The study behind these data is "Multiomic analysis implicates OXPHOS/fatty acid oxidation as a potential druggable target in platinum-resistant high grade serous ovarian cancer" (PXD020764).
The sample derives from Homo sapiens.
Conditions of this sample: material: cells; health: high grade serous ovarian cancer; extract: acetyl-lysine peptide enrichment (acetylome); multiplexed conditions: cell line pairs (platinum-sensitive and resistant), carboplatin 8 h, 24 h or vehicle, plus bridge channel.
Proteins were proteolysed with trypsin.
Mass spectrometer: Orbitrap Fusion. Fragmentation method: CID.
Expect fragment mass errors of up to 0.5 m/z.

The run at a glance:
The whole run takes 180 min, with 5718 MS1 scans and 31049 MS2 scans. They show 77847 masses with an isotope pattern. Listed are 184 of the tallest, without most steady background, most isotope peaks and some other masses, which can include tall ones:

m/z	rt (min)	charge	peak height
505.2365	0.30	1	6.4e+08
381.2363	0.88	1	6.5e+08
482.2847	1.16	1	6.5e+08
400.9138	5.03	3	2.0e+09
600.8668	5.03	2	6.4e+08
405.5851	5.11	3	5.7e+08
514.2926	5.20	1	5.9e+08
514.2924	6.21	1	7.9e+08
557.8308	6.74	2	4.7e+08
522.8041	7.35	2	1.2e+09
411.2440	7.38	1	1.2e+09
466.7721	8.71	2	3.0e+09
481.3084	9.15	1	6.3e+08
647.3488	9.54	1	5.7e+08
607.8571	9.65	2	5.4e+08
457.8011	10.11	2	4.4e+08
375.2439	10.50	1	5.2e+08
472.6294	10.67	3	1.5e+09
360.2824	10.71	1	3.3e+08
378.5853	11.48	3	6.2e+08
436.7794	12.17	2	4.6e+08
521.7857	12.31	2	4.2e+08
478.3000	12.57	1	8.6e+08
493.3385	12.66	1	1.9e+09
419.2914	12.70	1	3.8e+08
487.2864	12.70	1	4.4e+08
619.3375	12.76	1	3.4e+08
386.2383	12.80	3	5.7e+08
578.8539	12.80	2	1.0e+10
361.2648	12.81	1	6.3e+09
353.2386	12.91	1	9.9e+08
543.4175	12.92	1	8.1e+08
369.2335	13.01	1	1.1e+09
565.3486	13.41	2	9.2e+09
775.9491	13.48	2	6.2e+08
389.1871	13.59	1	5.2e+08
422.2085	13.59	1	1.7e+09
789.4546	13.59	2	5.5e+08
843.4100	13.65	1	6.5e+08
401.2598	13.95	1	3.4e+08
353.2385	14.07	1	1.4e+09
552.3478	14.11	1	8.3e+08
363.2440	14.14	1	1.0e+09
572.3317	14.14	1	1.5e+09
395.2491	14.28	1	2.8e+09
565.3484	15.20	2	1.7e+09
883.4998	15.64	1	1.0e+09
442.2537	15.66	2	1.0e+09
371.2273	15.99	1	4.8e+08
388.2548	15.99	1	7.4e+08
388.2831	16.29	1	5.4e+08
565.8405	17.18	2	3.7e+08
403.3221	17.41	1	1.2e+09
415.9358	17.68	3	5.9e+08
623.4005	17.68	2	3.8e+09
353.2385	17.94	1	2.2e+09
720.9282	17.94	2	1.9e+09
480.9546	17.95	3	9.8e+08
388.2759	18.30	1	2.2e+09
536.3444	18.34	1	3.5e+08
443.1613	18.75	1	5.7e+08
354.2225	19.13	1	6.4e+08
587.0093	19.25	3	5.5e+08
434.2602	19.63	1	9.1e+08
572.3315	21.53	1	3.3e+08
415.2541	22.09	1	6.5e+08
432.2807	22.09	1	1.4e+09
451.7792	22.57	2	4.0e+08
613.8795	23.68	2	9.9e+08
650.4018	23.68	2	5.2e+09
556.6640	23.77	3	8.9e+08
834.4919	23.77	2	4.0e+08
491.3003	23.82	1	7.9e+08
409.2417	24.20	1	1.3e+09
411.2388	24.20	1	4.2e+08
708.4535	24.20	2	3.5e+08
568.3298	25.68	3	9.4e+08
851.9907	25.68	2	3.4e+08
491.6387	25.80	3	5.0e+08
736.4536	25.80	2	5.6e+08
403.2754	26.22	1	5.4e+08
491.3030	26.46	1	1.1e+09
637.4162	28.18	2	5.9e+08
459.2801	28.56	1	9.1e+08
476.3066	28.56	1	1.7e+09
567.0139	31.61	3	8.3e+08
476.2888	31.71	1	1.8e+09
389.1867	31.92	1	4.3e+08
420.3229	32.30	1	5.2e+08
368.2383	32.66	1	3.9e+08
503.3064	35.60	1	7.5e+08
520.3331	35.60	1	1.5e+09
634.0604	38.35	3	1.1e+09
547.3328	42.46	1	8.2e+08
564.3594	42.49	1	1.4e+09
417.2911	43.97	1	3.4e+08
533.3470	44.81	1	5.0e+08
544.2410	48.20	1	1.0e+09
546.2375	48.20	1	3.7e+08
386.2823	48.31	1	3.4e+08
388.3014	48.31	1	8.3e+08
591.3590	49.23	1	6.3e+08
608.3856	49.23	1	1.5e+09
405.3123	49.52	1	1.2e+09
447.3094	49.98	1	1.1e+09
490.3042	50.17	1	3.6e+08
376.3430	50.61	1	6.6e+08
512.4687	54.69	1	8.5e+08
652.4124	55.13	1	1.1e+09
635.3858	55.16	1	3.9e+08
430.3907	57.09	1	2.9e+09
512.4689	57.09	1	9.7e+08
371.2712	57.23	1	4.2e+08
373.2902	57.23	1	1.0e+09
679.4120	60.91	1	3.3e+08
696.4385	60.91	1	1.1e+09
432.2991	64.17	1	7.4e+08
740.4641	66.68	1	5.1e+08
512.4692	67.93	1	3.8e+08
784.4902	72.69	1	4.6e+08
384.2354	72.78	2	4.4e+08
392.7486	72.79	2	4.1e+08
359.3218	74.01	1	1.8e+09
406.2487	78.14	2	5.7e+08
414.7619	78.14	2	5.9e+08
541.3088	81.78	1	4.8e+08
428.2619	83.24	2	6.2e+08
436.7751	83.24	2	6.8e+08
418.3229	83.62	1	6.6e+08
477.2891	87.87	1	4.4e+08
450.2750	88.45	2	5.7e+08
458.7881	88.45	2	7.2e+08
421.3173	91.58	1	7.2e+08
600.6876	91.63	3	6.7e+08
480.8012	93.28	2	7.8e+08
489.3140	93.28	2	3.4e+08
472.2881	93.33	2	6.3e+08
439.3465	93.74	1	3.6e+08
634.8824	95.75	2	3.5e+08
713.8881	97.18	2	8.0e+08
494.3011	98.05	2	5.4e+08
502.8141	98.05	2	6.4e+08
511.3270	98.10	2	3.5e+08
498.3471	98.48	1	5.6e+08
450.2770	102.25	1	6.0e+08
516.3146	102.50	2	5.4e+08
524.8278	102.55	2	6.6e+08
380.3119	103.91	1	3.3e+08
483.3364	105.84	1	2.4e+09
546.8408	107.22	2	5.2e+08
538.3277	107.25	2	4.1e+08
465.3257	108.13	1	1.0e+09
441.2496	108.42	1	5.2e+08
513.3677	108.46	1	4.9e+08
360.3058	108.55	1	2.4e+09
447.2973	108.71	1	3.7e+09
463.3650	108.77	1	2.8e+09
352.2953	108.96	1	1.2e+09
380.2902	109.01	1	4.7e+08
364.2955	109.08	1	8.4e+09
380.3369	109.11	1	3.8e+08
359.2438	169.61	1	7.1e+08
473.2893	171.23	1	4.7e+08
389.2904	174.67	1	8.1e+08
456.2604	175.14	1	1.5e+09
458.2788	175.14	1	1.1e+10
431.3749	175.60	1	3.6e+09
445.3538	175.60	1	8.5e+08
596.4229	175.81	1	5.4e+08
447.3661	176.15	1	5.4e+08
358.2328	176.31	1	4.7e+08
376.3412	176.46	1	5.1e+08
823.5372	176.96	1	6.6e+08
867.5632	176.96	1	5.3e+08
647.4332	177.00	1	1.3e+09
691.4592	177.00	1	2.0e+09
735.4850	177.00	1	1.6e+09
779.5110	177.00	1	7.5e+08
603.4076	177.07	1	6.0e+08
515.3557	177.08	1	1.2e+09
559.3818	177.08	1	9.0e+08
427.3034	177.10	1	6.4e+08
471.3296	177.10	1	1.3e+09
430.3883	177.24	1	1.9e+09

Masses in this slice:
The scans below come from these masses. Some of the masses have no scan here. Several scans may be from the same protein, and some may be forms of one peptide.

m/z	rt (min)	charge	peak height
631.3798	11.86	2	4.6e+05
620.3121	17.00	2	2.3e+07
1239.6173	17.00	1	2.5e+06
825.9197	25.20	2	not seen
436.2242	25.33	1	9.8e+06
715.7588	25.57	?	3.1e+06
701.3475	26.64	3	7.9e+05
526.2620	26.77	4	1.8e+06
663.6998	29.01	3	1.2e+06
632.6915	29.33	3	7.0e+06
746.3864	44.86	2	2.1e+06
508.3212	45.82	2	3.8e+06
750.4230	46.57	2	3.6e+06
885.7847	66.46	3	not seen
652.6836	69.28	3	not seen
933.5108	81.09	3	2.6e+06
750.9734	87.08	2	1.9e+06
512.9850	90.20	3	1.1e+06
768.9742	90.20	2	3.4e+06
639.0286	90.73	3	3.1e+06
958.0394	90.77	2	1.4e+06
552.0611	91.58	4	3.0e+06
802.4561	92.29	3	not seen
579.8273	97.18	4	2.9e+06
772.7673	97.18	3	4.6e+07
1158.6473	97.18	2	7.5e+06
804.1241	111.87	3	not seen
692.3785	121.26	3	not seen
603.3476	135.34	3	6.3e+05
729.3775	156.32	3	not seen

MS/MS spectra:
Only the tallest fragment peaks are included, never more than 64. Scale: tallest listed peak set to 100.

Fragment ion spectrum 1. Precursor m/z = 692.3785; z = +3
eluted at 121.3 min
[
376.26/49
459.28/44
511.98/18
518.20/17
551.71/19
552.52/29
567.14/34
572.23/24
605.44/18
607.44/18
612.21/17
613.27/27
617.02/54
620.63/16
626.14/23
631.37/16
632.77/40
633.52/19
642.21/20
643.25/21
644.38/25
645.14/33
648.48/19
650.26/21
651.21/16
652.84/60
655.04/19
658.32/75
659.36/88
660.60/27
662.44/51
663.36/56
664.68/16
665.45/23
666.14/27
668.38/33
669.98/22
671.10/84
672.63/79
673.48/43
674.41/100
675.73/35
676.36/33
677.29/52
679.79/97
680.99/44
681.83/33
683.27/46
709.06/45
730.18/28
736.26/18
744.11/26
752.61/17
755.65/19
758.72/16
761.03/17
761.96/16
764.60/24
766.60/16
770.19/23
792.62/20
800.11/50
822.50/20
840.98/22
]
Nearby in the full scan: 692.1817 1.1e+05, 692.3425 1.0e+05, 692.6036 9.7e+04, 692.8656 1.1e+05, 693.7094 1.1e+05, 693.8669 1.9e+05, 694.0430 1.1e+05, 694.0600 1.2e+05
What it could be:
* [TMT6plex]-STDQTVLEELASIK[Acetyl]NR: 0.90
Source protein: Ran-binding protein 9 (RANBP9, Q96S59)
Annotated peaks: y3 459.28, b8++ 552.52, y4 572.23, b9++ 617.02, y5 659.36, b11++ 709.06, b12++ 752.61

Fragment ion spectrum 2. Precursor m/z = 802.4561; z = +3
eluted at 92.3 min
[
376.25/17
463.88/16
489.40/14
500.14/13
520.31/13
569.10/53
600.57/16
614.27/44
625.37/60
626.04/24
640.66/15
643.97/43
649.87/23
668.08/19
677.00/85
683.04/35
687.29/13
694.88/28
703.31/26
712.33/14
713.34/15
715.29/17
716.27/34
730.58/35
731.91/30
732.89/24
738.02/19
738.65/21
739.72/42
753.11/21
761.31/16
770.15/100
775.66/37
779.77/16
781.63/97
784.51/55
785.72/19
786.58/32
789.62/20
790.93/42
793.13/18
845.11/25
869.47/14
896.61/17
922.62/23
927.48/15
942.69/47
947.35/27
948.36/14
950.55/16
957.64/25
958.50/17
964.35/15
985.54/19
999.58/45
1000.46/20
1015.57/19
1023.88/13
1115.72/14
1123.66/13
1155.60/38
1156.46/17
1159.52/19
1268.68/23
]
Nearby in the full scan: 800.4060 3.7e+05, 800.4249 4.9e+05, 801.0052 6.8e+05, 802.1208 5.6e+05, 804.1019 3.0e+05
What it could be:
* [TMT6plex]-VGIDTPDIDIHGPEGK[Acetyl]LK[TMT6plex] via the M+1 peak: 0.99
Source protein: Neuroblast differentiation-associated protein AHNAK (AHNAK, Q09666)
Annotated peaks: y1 376.25, y2 489.40, b4 614.27, y9++ 625.37, b17+++ 677.00, y10++ 683.04, b11++ 703.31, b5 715.29, y4 716.27, b12++ 731.91, y11++ 739.72, b14++ 845.11, b7 927.48, y6 942.69, y7 999.58, y7 isotope 1000.46, b9 1155.60, b9 isotope 1156.46, b10 1268.68

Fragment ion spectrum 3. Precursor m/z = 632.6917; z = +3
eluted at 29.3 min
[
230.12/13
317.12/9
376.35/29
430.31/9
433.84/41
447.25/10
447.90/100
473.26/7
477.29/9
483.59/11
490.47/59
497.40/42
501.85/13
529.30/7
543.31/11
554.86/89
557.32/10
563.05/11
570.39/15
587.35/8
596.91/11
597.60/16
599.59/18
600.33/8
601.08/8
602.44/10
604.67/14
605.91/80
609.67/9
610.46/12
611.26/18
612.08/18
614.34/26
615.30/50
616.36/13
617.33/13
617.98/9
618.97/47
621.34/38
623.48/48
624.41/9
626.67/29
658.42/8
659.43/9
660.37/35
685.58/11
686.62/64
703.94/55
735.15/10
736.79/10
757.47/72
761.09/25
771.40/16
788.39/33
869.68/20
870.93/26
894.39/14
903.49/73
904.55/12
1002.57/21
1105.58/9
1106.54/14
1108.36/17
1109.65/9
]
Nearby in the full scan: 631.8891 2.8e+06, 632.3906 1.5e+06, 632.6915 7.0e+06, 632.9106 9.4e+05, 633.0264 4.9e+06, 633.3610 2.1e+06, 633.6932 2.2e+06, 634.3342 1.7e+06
What it could be:
* [TMT6plex]-EVVEAHVDQK[Acetyl]NK[TMT6plex]: 0.99
Source protein: Glutamine amidotransferase-like class 1 domain-containing protein 3, mitochondrial (GATD3, P0DPI2)
Annotated peaks: y1 376.35, a2 430.31, b6++ 447.90, y2-NH3 473.26, y2 490.47, b7++ 497.40, y6++ 501.85, a3 529.30, b8++ 554.86, b3 557.32, y7++ 570.39, y8++ 605.91, b9++ 618.97, a4 658.42, y3 660.37, b4 686.62, b10++ 703.94, b5 757.47, y4-NH3 771.40, y4 788.39, b6 894.39, y5 903.49, y5 isotope 904.55, y6 1002.57

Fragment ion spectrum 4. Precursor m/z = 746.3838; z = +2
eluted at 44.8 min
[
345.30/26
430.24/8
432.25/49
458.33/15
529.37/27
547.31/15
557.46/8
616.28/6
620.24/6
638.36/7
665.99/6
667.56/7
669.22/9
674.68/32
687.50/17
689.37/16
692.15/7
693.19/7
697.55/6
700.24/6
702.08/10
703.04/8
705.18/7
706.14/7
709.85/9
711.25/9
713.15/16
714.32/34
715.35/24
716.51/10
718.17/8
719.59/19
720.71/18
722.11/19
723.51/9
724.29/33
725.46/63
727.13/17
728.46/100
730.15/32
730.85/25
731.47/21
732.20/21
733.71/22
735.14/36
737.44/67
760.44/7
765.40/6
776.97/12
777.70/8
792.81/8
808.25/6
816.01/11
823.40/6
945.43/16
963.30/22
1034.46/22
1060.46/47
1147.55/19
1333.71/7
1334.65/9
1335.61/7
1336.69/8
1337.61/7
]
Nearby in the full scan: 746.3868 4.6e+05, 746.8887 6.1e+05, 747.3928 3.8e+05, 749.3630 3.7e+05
What it could be:
* [TMT6plex]-DIAWTEDSK[Acetyl]R: 0.99
Source protein: WD repeat-containing protein 1 (WDR1, O75083)
Annotated peaks: y2 or b1 345.30, a2 430.24, y3 432.25, b2 458.33, b3 529.37, y4 547.31, b4 715.35, b4 isotope 716.51, parent-H2O++ 737.44, y6-NH3 760.44, b6 945.43, y7 963.30, y8 1034.46, b7 1060.46, y9 or b8 1147.55

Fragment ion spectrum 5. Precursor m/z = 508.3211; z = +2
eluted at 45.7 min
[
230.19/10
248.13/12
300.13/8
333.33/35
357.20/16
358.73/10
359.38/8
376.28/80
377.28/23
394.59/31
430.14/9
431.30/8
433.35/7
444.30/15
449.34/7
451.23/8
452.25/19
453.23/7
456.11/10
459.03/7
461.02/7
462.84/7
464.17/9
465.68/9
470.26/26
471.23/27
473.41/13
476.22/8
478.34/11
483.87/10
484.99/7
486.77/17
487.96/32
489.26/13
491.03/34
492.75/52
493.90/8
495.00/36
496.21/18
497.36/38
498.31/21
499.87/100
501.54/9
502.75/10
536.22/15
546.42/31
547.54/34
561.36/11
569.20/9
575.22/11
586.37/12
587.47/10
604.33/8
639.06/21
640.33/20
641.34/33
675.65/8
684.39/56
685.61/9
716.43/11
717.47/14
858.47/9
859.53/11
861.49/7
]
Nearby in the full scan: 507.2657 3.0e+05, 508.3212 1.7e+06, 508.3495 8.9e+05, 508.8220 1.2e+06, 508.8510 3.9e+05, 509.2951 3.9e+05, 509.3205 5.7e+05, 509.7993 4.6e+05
What it could be:
* [Acetyl]-SVAGLK[Acetyl]K[TMT6plex]: 0.98
Source protein: Endophilin-A2 (SH3GL1, Q99961) (or a close relative)
Annotated peaks: b3 300.13, b4 357.20, y4++ 358.73, y1 376.28, y1 isotope 377.28, y5++ 394.59, b5-H2O 452.25, b5-H2O isotope 453.23, b5 470.26, y2 546.42, b6 640.33, y4 716.43

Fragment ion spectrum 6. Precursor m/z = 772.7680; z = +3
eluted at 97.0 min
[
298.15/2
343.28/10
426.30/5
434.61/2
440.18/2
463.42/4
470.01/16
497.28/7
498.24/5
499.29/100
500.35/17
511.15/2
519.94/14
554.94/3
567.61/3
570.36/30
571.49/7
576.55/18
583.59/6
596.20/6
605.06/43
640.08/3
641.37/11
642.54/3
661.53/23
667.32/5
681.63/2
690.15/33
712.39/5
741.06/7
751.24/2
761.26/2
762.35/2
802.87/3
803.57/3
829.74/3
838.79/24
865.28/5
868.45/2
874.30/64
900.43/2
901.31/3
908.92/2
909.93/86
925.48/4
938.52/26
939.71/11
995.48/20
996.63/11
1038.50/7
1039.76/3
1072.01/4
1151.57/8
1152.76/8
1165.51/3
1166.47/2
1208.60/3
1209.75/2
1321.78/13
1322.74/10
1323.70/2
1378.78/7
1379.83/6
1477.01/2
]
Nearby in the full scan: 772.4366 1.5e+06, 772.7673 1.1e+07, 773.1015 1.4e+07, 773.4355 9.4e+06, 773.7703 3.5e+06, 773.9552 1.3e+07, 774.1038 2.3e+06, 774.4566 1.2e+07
What it could be:
* [TMT6plex]-LPGEGNAGLLGLGPEAAAPGK[Acetyl]R: 0.99
Source protein: Bromodomain-containing protein 2 (BRD2, P25440)
Annotated peaks: b1 343.28, y9++ 470.01, b3 497.28, y4 499.29, y4 isotope 500.35, b9++ 519.94, y11++ 554.94, y5 570.36, y5 isotope 571.49, b10++ 576.55, y12++ 583.59, b11++ 605.06, y13++ 640.08, y6 641.37, y6 isotope 642.54, b12++ 661.53, b13++ 690.15, y7 712.39, b15++ 802.87, b16++ 838.79, b7 868.45, b17++ 874.30, b18++ 909.93, b8 925.48, y9 938.52, y9 isotope 939.71, y10 995.48, y10 isotope 996.63, b9 1038.50, b10 1151.57, b10 isotope 1152.76, y12 1165.51, y12 isotope 1166.47, b11 1208.60, b11 isotope 1209.75, b12 1321.78, b12 isotope 1322.74, b13 1378.78, b13 isotope 1379.83

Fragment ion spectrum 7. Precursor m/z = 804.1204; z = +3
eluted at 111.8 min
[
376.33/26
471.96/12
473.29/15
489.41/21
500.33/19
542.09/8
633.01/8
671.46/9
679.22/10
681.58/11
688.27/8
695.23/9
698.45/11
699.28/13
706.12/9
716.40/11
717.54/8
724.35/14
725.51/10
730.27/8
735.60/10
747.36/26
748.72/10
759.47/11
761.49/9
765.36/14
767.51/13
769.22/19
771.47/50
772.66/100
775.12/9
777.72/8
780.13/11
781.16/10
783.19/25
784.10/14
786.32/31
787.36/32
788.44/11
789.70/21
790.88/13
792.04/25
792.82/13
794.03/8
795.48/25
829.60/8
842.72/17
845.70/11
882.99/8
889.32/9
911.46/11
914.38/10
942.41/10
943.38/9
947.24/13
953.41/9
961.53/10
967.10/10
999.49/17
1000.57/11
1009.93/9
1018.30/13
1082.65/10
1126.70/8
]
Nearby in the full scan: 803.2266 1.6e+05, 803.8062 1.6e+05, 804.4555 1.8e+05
What it could be:
* [TMT6plex]-VDVEVPDVSLEGPEGK[Acetyl]LK[TMT6plex]: 0.90
Source protein: Neuroblast differentiation-associated protein AHNAK (AHNAK, Q09666)
Annotated peaks: y1 376.33, y2 489.41, b10-H2O++ 633.01, y4 716.40, b5 771.47, y5 845.70, y6 942.41, b16++ 961.53, y7 999.49, y7 isotope 1000.57, b17++ 1018.30, b8 1082.65

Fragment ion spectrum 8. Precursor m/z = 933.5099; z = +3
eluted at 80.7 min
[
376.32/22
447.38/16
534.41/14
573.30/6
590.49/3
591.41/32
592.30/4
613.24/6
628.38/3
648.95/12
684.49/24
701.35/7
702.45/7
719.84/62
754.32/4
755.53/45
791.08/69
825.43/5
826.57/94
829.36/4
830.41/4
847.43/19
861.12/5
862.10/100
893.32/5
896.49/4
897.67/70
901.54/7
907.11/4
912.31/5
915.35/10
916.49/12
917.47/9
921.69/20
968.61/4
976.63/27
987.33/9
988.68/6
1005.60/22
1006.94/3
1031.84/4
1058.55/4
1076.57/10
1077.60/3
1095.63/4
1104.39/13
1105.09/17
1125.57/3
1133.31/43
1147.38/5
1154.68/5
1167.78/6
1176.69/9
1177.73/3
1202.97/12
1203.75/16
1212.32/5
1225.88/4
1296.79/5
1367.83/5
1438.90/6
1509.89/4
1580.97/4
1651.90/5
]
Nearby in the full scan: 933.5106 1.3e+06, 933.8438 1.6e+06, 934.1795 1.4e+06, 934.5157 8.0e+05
What it could be:
* [TMT6plex]-DK[Acetyl]LAQQQAAAAAAAAAAASQQGSAK[TMT6plex]: 0.99
Source protein: F-box-like/WD repeat-containing protein TBL1XR1 (TBL1XR1, Q9BZK7)
Annotated peaks: y1 376.32, y2 447.38, y3 534.41, y4-H2O 573.30, y4 591.41, y4 isotope 592.30, b3 628.38, b10++ 648.95, b11++ 684.49, y5-NH3 702.45, b12++ 719.84, b13++ 755.53, b14++ 791.08, b15++ 826.57, y6-NH3 830.41, y6 847.43, b16++ 862.10, b17++ 897.67, y7-H2O 916.49, b19++ 976.63, y8 1005.60, y9-H2O 1058.55, y9 1076.57, y9 isotope 1077.60, b21-H2O++ 1095.63, b21++ 1104.39, b22++ 1133.31, b8 1154.68, b23-H2O++ 1167.78, b23++ 1176.69, b24++ 1212.32, b10 1296.79, b11 1367.83, b12 1438.90, b13 1509.89, b14 1580.97, b15 1651.90

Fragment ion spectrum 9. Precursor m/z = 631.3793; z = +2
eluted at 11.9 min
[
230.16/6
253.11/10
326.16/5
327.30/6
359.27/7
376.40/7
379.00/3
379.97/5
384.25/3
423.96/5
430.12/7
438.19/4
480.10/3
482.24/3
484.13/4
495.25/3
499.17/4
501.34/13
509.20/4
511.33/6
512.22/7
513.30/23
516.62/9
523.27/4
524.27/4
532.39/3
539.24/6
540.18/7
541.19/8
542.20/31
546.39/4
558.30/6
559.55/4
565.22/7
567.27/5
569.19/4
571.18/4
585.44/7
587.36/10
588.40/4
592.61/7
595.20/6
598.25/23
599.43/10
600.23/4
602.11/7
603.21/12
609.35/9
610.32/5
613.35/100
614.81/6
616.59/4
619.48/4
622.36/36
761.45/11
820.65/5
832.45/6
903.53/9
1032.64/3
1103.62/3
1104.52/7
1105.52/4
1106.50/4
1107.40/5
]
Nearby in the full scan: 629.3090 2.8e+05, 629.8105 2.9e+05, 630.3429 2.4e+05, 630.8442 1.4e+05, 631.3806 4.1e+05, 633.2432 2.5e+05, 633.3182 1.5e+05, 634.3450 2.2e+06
What it could be:
* [TMT6plex]-EAAGTGK[Acetyl]K[TMT6plex]: 0.99
Source protein: Protein capicua homolog (CIC, Q96RK0)
Annotated peaks: y1 376.40, b2 430.12, b3 501.34, y2 546.39, b4 558.30, y3-H2O 585.44, y3 603.21, parent-H2O++ 622.36, y5 761.45, y6 832.45, y7 903.53

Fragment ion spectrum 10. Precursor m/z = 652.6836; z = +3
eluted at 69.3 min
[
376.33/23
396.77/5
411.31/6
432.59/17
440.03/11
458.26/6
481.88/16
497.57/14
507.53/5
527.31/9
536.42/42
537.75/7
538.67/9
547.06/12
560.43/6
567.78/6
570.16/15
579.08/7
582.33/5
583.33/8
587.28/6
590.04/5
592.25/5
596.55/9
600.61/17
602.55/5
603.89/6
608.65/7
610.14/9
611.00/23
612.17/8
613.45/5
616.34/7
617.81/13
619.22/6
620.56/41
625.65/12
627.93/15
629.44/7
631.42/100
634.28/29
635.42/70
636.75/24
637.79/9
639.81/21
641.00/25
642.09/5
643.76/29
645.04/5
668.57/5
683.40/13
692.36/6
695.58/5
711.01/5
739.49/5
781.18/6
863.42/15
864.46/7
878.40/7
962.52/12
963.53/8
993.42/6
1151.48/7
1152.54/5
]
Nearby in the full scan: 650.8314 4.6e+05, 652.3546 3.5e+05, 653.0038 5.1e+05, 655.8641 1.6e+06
What it could be:
* [TMT6plex]-NLSTFAVDGK[Acetyl]DC[Carbamidomethyl]K[TMT6plex] via the M+1 peak: 0.99
Source protein: Glutamine amidotransferase-like class 1 domain-containing protein 3, mitochondrial (GATD3, P0DPI2)
Annotated peaks: y1 376.33, b6++ 432.59, y5++ 440.03, b7++ 481.88, y6++ 497.57, b3-NH3 527.31, y2 536.42, y7++ 547.06, b9++ 567.78, y8++ 582.33, y3-NH3 634.28, b6 863.42, b6 isotope 864.46, y5 878.40, b7 962.52, b7 isotope 963.53, y6 993.42

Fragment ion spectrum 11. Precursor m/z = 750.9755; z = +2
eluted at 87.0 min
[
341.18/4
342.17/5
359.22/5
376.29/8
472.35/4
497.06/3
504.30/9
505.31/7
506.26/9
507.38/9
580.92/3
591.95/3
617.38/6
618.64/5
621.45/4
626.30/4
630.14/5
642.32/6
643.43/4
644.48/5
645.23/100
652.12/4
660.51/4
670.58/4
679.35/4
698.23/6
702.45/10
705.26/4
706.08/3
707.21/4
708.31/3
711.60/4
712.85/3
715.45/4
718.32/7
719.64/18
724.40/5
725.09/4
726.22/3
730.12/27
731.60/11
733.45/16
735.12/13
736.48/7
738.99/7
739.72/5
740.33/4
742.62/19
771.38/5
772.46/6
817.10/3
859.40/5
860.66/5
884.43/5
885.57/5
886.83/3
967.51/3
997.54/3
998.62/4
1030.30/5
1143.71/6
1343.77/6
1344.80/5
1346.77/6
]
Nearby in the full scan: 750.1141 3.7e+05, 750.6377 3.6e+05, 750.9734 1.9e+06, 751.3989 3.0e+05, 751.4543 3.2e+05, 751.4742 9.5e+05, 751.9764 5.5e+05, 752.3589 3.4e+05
What it could be:
* [TMT6plex]-ELK[Acetyl]ELIQK[TMT6plex]: 0.95
Source protein: Protein S100-A6 (S100A6, P06703) (or a close relative)
Annotated peaks: y1 376.29, b2 472.35, y2 504.30, y6-H2O++ 506.26, y3 617.38, b3 642.32, b3 isotope 643.43, b4 771.38, b5 884.43, b6 997.54

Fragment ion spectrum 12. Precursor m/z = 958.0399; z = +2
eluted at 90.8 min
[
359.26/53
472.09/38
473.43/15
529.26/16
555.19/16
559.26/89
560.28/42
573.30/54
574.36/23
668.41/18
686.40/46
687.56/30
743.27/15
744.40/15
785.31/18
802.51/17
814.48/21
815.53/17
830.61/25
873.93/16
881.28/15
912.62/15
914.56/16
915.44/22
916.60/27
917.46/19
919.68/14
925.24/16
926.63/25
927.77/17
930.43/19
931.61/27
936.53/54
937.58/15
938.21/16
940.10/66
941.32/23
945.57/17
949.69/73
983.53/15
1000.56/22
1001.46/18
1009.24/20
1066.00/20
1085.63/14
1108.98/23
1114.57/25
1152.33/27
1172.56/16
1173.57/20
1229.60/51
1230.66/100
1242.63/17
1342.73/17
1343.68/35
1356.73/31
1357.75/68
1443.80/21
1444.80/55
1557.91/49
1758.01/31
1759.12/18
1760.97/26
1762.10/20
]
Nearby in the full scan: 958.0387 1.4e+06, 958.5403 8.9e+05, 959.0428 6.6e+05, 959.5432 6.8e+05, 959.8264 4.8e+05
What it could be:
* [TMT6plex]-ELTIGSK[Acetyl]LQDAEIAR: 0.99
Source protein: Protein S100-A6 (S100A6, P06703)
Annotated peaks: y3 or b1 359.26, b2 472.09, y5 559.26, y5 isotope 560.28, b3 573.30, b3 isotope 574.36, b4-H2O 668.41, b4 686.40, b5 743.27, y7-NH3 785.31, y7 or a6 802.51, y8 915.44, b7-NH3 983.53, b7 1000.56, y9 1085.63, y10 1172.56, y11 1229.60, y12 1342.73, b10 1356.73, y13 1443.80

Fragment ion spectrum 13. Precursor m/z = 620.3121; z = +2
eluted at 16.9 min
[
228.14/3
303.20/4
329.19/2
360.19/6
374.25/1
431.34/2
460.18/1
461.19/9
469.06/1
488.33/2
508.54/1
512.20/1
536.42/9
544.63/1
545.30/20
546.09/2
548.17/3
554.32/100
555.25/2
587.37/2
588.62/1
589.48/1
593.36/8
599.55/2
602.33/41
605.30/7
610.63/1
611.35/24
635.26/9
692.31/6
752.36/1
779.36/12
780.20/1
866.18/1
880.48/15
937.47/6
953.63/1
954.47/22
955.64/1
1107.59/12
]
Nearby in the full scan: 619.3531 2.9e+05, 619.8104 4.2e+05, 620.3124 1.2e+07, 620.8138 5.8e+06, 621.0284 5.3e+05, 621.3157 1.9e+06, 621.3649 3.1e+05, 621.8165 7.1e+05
What it could be:
* [TMT6plex]-GSGGFGSTGK[Acetyl]N: 0.99
Source protein: Deoxyuridine 5'-triphosphate nucleotidohydrolase, mitochondrial (DUT, P33316)
Annotated peaks: y2 303.20, y3 360.19, b2 374.25, b3 431.34, y4 461.19, b4 488.33, b10-H2O++ 545.30, y5 548.17, b10++ 554.32, y6 605.30, parent-H2O++ 611.35, b5 635.26, b6 692.31, b7 779.36, b7 isotope 780.20, b8 880.48, b9 937.47, b10 1107.59

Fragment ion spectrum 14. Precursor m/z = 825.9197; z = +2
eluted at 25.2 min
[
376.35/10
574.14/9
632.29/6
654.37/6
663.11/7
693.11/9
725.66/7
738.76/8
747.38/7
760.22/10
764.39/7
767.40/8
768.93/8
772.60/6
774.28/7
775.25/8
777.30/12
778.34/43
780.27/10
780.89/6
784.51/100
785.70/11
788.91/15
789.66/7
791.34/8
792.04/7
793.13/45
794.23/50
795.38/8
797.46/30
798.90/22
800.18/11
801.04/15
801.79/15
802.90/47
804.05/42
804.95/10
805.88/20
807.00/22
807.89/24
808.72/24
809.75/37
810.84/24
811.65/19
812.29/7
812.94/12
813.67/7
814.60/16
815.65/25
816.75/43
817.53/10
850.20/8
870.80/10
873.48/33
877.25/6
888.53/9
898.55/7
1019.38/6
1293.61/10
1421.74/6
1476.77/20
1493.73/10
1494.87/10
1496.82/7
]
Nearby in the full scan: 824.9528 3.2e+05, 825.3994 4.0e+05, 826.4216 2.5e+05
What it could be:
* [TMT6plex]-TC[Carbamidomethyl]ATDLQTK[Acetyl]ADR: 0.90
Source protein: 3'(2'),5'-bisphosphate nucleotidase 1 (BPNT1, O95861)
Annotated peaks: y5 632.29, b4 663.11, y6 or b5-H2O 760.22, b5 778.34, parent-H2O++ 816.75, y7 873.48, b7 1019.38, b11 1476.77

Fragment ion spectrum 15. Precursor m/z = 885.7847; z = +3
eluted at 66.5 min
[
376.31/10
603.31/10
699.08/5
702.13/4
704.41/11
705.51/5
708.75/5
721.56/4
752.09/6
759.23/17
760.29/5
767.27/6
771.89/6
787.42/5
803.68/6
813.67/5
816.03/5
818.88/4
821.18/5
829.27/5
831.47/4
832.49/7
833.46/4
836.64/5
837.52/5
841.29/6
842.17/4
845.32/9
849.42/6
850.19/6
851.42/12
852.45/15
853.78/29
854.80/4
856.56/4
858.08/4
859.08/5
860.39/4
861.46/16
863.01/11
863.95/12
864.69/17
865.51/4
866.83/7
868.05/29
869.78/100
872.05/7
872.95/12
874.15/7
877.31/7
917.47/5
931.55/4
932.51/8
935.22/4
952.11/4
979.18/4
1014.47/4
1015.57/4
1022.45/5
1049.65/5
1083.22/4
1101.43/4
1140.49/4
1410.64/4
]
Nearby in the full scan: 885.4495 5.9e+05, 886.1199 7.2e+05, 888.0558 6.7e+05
What it could be:
* [TMT6plex]-EDQPAVPGETQGDSYFTGK[Acetyl]K[TMT6plex] via the M+1 peak: 0.98
Source protein: WD repeat-containing protein 3 (WDR3, Q9UNX4)
Annotated peaks: y1 376.31, y3 603.31, y4 704.41, y4 isotope 705.51, y11++ 752.09, y13++ 845.32, y5 851.42, b6-NH3 852.45, b6 869.78, y6 1014.47

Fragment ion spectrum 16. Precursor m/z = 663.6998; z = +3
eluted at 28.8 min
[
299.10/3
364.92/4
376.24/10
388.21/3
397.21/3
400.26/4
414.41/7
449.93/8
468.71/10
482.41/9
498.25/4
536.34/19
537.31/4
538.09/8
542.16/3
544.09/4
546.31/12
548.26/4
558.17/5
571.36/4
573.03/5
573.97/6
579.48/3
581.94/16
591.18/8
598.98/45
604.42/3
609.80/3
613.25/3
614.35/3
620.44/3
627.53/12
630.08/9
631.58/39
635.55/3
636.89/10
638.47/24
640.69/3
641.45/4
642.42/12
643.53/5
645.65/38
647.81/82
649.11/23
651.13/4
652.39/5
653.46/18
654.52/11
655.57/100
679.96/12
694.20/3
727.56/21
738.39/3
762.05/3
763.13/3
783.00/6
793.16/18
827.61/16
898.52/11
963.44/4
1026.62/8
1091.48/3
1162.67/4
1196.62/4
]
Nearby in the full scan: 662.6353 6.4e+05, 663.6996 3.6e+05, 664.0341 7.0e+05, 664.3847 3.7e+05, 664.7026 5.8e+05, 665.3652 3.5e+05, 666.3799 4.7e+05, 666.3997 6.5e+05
What it could be:
* [TMT6plex]-SVSQPVAQK[Acetyl]QEC[Carbamidomethyl]K[TMT6plex]: 0.99
Source protein: Probable JmjC domain-containing histone demethylation protein 2C (JMJD1C, Q15652)
Annotated peaks: y1 376.24, b6++ 414.41, b7++ 449.93, y5++ 482.41, y2 536.34, y2 isotope 537.31, y6++ 546.31, y7++ 581.94, b9++ 598.98, b4-NH3 614.35, y8++ 631.58, y9++ 679.96, b11++ 727.56, b6 827.61, b7 898.52, y5 963.44, b8 1026.62, y6 1091.48, y7 1162.67, b9 1196.62

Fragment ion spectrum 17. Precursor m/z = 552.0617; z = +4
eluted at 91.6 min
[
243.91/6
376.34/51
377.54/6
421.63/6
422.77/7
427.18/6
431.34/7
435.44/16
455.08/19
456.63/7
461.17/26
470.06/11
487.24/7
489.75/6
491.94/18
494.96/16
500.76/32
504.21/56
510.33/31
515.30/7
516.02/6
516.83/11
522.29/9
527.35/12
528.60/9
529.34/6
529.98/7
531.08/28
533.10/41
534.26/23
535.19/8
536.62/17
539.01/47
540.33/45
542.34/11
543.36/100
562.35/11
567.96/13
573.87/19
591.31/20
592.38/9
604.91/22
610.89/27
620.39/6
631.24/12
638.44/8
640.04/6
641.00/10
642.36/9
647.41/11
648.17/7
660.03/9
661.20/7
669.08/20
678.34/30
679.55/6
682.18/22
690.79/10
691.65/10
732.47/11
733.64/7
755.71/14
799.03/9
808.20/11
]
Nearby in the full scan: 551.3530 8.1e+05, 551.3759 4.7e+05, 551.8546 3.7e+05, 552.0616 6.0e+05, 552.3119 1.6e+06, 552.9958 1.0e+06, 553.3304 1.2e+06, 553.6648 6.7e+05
What it could be:
* [TMT6plex]-LILYHWTHSFSSQK[TMT6plex]: 0.99
Source protein: Ganglioside-induced differentiation-associated protein 1 (GDAP1, Q8TB36)
Annotated peaks: y1 376.34, y1 isotope 377.54, b5++ 435.44, y2-NH3 487.24, y2 504.21, b10+++ 510.33, b11+++ 539.01, y3 591.31, y3 isotope 592.38, b8++ 647.41, y9++ 669.08, y4 678.34, b9++ 690.79, b4 732.47, b4 isotope 733.64, b11-H2O++ 799.03

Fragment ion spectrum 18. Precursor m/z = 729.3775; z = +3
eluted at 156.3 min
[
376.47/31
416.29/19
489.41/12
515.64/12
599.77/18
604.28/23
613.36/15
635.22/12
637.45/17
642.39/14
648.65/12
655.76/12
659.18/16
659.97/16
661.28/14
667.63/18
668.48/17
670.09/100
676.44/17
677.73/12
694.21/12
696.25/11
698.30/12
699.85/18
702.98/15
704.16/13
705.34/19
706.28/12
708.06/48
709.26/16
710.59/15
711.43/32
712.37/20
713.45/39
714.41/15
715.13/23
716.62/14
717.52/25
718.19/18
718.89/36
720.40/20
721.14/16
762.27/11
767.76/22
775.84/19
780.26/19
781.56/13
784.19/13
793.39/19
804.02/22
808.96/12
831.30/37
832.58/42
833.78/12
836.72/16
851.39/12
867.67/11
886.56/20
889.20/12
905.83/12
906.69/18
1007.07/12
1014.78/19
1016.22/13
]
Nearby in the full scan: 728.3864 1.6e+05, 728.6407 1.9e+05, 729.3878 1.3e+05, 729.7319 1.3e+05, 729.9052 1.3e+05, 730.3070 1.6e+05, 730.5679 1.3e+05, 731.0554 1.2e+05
What it could be: unassigned

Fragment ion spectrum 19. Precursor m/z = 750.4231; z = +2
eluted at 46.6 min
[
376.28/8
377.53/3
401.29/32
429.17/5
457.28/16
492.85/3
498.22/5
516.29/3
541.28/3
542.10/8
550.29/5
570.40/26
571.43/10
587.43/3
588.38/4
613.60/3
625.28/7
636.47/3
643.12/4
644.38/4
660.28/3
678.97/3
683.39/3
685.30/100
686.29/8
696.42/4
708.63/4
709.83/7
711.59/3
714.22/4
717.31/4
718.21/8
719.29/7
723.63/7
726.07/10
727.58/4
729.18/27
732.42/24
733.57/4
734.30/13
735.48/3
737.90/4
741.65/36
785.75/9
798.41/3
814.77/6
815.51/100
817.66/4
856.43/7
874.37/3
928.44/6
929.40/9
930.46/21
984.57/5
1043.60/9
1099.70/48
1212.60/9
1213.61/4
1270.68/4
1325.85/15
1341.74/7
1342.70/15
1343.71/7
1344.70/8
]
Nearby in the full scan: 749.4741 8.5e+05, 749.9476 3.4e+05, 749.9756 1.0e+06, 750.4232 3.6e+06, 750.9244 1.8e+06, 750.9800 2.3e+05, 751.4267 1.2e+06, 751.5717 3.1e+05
What it could be:
* [TMT6plex]-GK[Acetyl]LDGNQDLIR: 0.99
Source protein: Isocitrate dehydrogenase [NADP], mitochondrial (IDH2, P48735)
Annotated peaks: y3 401.29, b2 457.28, y4-H2O 498.22, y4 516.29, b3 570.40, b3 isotope 571.43, y5 644.38, b4 685.30, b4 isotope 686.29, parent-H2O++ 741.65, y7-NH3 798.41, y7 815.51, b6 856.43, y8 930.46, b7 984.57, y9 1043.60, b8 1099.70, b9 1212.60, b10 1325.85

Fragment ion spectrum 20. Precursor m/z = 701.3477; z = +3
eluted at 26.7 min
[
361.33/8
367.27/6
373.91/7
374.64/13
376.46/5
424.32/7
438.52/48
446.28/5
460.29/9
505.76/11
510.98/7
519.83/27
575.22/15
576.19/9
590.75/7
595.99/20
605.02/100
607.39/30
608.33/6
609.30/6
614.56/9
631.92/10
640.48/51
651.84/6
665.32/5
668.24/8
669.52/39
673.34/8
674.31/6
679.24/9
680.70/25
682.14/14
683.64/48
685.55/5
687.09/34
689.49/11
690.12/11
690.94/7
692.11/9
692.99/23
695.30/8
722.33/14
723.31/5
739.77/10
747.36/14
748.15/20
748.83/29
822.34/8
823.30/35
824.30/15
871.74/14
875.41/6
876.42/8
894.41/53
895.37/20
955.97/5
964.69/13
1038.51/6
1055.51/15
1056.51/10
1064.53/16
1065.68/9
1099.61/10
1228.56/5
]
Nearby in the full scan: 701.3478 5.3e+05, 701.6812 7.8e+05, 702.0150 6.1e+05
What it could be:
* [TMT6plex]-HAHGDQYK[Acetyl]ATDFVADR: 0.99
Source protein: Isocitrate dehydrogenase [NADP], mitochondrial (IDH2, P48735)
Annotated peaks: b1 367.27, b5++ 374.64, b6++ 438.52, y4 460.29, b7++ 519.83, b3 575.22, b8-H2O++ 595.99, b8++ 605.02, y5 607.39, y5 isotope 608.33, y10++ 614.56, b9++ 640.48, y11-H2O++ 669.52, y6 722.33, y6 isotope 723.31, b5 747.36, b11++ 748.83, b12++ 822.34, y7 823.30, y7 isotope 824.30, b13++ 871.74, b6 875.41, y8-H2O 876.42, y8 894.41, y8 isotope 895.37, b15++ 964.69, b7 1038.51, y9 1064.53, y9 isotope 1065.68

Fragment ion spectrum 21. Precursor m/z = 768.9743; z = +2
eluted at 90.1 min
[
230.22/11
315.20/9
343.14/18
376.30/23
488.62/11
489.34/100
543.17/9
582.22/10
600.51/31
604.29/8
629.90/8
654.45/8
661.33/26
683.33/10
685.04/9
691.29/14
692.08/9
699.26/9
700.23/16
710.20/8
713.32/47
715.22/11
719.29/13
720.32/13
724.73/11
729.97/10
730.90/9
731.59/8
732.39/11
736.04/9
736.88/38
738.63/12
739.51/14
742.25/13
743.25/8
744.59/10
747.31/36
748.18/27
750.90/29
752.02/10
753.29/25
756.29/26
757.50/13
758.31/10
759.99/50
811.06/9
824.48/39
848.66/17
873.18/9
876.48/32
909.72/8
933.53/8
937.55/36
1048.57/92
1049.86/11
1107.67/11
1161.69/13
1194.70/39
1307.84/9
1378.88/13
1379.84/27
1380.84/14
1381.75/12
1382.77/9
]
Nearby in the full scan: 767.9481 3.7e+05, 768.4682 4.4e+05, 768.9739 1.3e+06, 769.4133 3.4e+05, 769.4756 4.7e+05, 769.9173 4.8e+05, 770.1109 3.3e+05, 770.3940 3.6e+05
What it could be:
* [TMT6plex]-ISK[Acetyl]LYGDLK[TMT6plex]: 0.99
Source protein: Succinate dehydrogenase [ubiquinone] flavoprotein subunit, mitochondrial (SDHA, P31040)
Annotated peaks: a1 315.20, b1 343.14, y1 376.30, y2 489.34, b3 600.51, y3 604.29, y4 661.33, b4 713.32, parent-H2O++ 759.99, y5 824.48, b5 876.48, b6 933.53, y6 937.55, b7 1048.57, y7 1107.67, b8 1161.69, y8 1194.70

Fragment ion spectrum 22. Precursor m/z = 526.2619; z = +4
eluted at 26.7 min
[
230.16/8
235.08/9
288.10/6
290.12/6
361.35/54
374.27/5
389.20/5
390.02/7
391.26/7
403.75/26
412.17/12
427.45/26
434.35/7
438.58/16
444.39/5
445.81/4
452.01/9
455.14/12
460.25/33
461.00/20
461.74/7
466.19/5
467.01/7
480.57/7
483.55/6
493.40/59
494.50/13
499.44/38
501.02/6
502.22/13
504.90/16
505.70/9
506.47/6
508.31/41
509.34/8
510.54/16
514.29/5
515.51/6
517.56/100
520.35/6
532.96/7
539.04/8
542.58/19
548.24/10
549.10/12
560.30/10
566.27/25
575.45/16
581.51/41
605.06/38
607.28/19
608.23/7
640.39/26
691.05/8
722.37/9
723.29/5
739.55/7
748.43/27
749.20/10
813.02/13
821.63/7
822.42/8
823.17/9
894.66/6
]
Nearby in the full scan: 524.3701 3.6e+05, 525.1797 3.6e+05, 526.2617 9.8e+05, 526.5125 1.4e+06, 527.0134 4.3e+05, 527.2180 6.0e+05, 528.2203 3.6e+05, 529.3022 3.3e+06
The same neutral mass as scan 20, at another charge and at about the same time. The peaks in common include scan 20's b5++, b8++, b9++, b11++, y4, y5, y6 and y8.
What it could be:
* [TMT6plex]-HAHGDQYK[Acetyl]ATDFVADR: 0.99
Source protein: Isocitrate dehydrogenase [NADP], mitochondrial (IDH2, P48735)
Annotated peaks: y2 290.12, y3 361.35, b5++ 374.27, b9+++ 427.45, b6++ or b2 438.58, y4 460.25, b11+++ 499.44, y9++ 532.96, b3 575.45, b13+++ 581.51, b8++ 605.06, y5 607.28, y5 isotope 608.23, b9++ 640.39, b10++ 691.05, y6 722.37, y6 isotope 723.29, b11++ 748.43, b12-H2O++ 813.02, y8 894.66

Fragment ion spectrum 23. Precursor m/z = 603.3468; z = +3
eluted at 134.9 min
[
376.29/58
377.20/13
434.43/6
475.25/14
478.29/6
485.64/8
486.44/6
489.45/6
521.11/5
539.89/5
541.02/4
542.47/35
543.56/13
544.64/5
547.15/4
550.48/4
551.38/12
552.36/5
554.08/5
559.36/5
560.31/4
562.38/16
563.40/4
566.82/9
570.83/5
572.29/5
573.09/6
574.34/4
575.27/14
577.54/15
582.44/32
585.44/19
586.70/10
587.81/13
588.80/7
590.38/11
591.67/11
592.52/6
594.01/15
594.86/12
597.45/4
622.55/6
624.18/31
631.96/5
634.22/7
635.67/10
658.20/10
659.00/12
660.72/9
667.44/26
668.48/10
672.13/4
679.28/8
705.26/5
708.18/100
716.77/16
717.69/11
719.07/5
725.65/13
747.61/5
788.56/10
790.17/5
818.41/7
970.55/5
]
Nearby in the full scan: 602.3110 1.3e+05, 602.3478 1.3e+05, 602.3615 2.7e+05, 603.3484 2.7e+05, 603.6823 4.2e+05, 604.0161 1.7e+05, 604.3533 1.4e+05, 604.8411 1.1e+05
What it could be:
* [TMT6plex]-DTLTYFIYSVK[TMT6plex]: 0.99
Source protein: Histone deacetylase complex subunit SAP30 (SAP30, O75446)
Annotated peaks: y1 376.29, y1 isotope 377.20, y2 475.25, b6++ 485.64, b7++ 542.47, b3 559.36, y3 562.38, y3 isotope 563.40, y7++ 575.27, b8++ 624.18, b9++ 667.44, b10-H2O++ 708.18, b10++ 716.77, y4 725.65, b6 970.55

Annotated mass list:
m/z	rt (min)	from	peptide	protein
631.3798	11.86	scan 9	[TMT6plex]-EAAGTGK[Acetyl]K[TMT6plex]	CIC
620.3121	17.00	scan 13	[TMT6plex]-GSGGFGSTGK[Acetyl]N	DUT
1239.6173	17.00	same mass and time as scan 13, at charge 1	[TMT6plex]-GSGGFGSTGK[Acetyl]N	DUT
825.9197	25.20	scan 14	[TMT6plex]-TC[Carbamidomethyl]ATDLQTK[Acetyl]ADR	BPNT1
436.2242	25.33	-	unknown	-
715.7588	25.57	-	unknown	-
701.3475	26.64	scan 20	[TMT6plex]-HAHGDQYK[Acetyl]ATDFVADR	IDH2
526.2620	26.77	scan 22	[TMT6plex]-HAHGDQYK[Acetyl]ATDFVADR	IDH2
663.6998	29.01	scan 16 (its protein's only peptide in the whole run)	[TMT6plex]-SVSQPVAQK[Acetyl]QEC[Carbamidomethyl]K[TMT6plex]	JMJD1C (rests on one peptide)
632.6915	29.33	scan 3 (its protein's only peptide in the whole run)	[TMT6plex]-EVVEAHVDQK[Acetyl]NK[TMT6plex]	GATD3 (rests on one peptide)
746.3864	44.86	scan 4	[TMT6plex]-DIAWTEDSK[Acetyl]R	WDR1
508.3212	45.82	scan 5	[Acetyl]-SVAGLK[Acetyl]K[TMT6plex]	SH3GL1 (or a close relative)
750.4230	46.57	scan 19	[TMT6plex]-GK[Acetyl]LDGNQDLIR	IDH2
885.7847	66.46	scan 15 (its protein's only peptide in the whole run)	[TMT6plex]-EDQPAVPGETQGDSYFTGK[Acetyl]K[TMT6plex] via the M+1 peak	WDR3 (rests on one peptide)
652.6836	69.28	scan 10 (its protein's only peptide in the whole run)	[TMT6plex]-NLSTFAVDGK[Acetyl]DC[Carbamidomethyl]K[TMT6plex] via the M+1 peak	GATD3 (rests on one peptide)
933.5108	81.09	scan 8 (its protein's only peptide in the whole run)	[TMT6plex]-DK[Acetyl]LAQQQAAAAAAAAAAASQQGSAK[TMT6plex]	TBL1XR1 (rests on one peptide)
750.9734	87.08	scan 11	[TMT6plex]-ELK[Acetyl]ELIQK[TMT6plex]	S100A6 (or a close relative)
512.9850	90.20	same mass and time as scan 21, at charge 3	[TMT6plex]-ISK[Acetyl]LYGDLK[TMT6plex]	SDHA
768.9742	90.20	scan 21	[TMT6plex]-ISK[Acetyl]LYGDLK[TMT6plex]	SDHA
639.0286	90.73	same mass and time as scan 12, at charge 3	[TMT6plex]-ELTIGSK[Acetyl]LQDAEIAR	S100A6
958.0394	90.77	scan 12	[TMT6plex]-ELTIGSK[Acetyl]LQDAEIAR	S100A6
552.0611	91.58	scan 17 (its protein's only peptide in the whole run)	[TMT6plex]-LILYHWTHSFSSQK[TMT6plex]	GDAP1 (rests on one peptide)
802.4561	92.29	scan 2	[TMT6plex]-VGIDTPDIDIHGPEGK[Acetyl]LK[TMT6plex] via the M+1 peak	AHNAK
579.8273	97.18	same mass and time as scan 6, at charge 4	[TMT6plex]-LPGEGNAGLLGLGPEAAAPGK[Acetyl]R	BRD2
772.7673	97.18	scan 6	[TMT6plex]-LPGEGNAGLLGLGPEAAAPGK[Acetyl]R	BRD2
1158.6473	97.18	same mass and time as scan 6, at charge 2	[TMT6plex]-LPGEGNAGLLGLGPEAAAPGK[Acetyl]R	BRD2
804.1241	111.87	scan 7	[TMT6plex]-VDVEVPDVSLEGPEGK[Acetyl]LK[TMT6plex]	AHNAK
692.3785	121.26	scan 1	[TMT6plex]-STDQTVLEELASIK[Acetyl]NR	RANBP9
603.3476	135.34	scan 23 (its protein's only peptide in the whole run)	[TMT6plex]-DTLTYFIYSVK[TMT6plex]	SAP30 (rests on one peptide)
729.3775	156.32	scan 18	unknown	-

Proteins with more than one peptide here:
- Scans 2 and 7: 2 peptides of Neuroblast differentiation-associated protein AHNAK (AHNAK, Q09666). These scans cover residues 1290-1307 and 4560-4577 of its 5890 residues.
- Scans 3 and 10: 2 peptides of Glutamine amidotransferase-like class 1 domain-containing protein 3, mitochondrial (GATD3, P0DPI2). These scans cover residues 142-154 and 224-235 of its 268 residues.
- Scans 11 and 12: 2 peptides of Protein S100-A6 (S100A6, P06703). These scans cover residues 33-55 of its 90 residues. 1 of the peptides could also come from a close relative.
- Scans 19, 20 and 22: 2 peptides of Isocitrate dehydrogenase [NADP], mitochondrial (IDH2, P48735). These scans cover residues 173-188 and 383-393 of its 452 residues.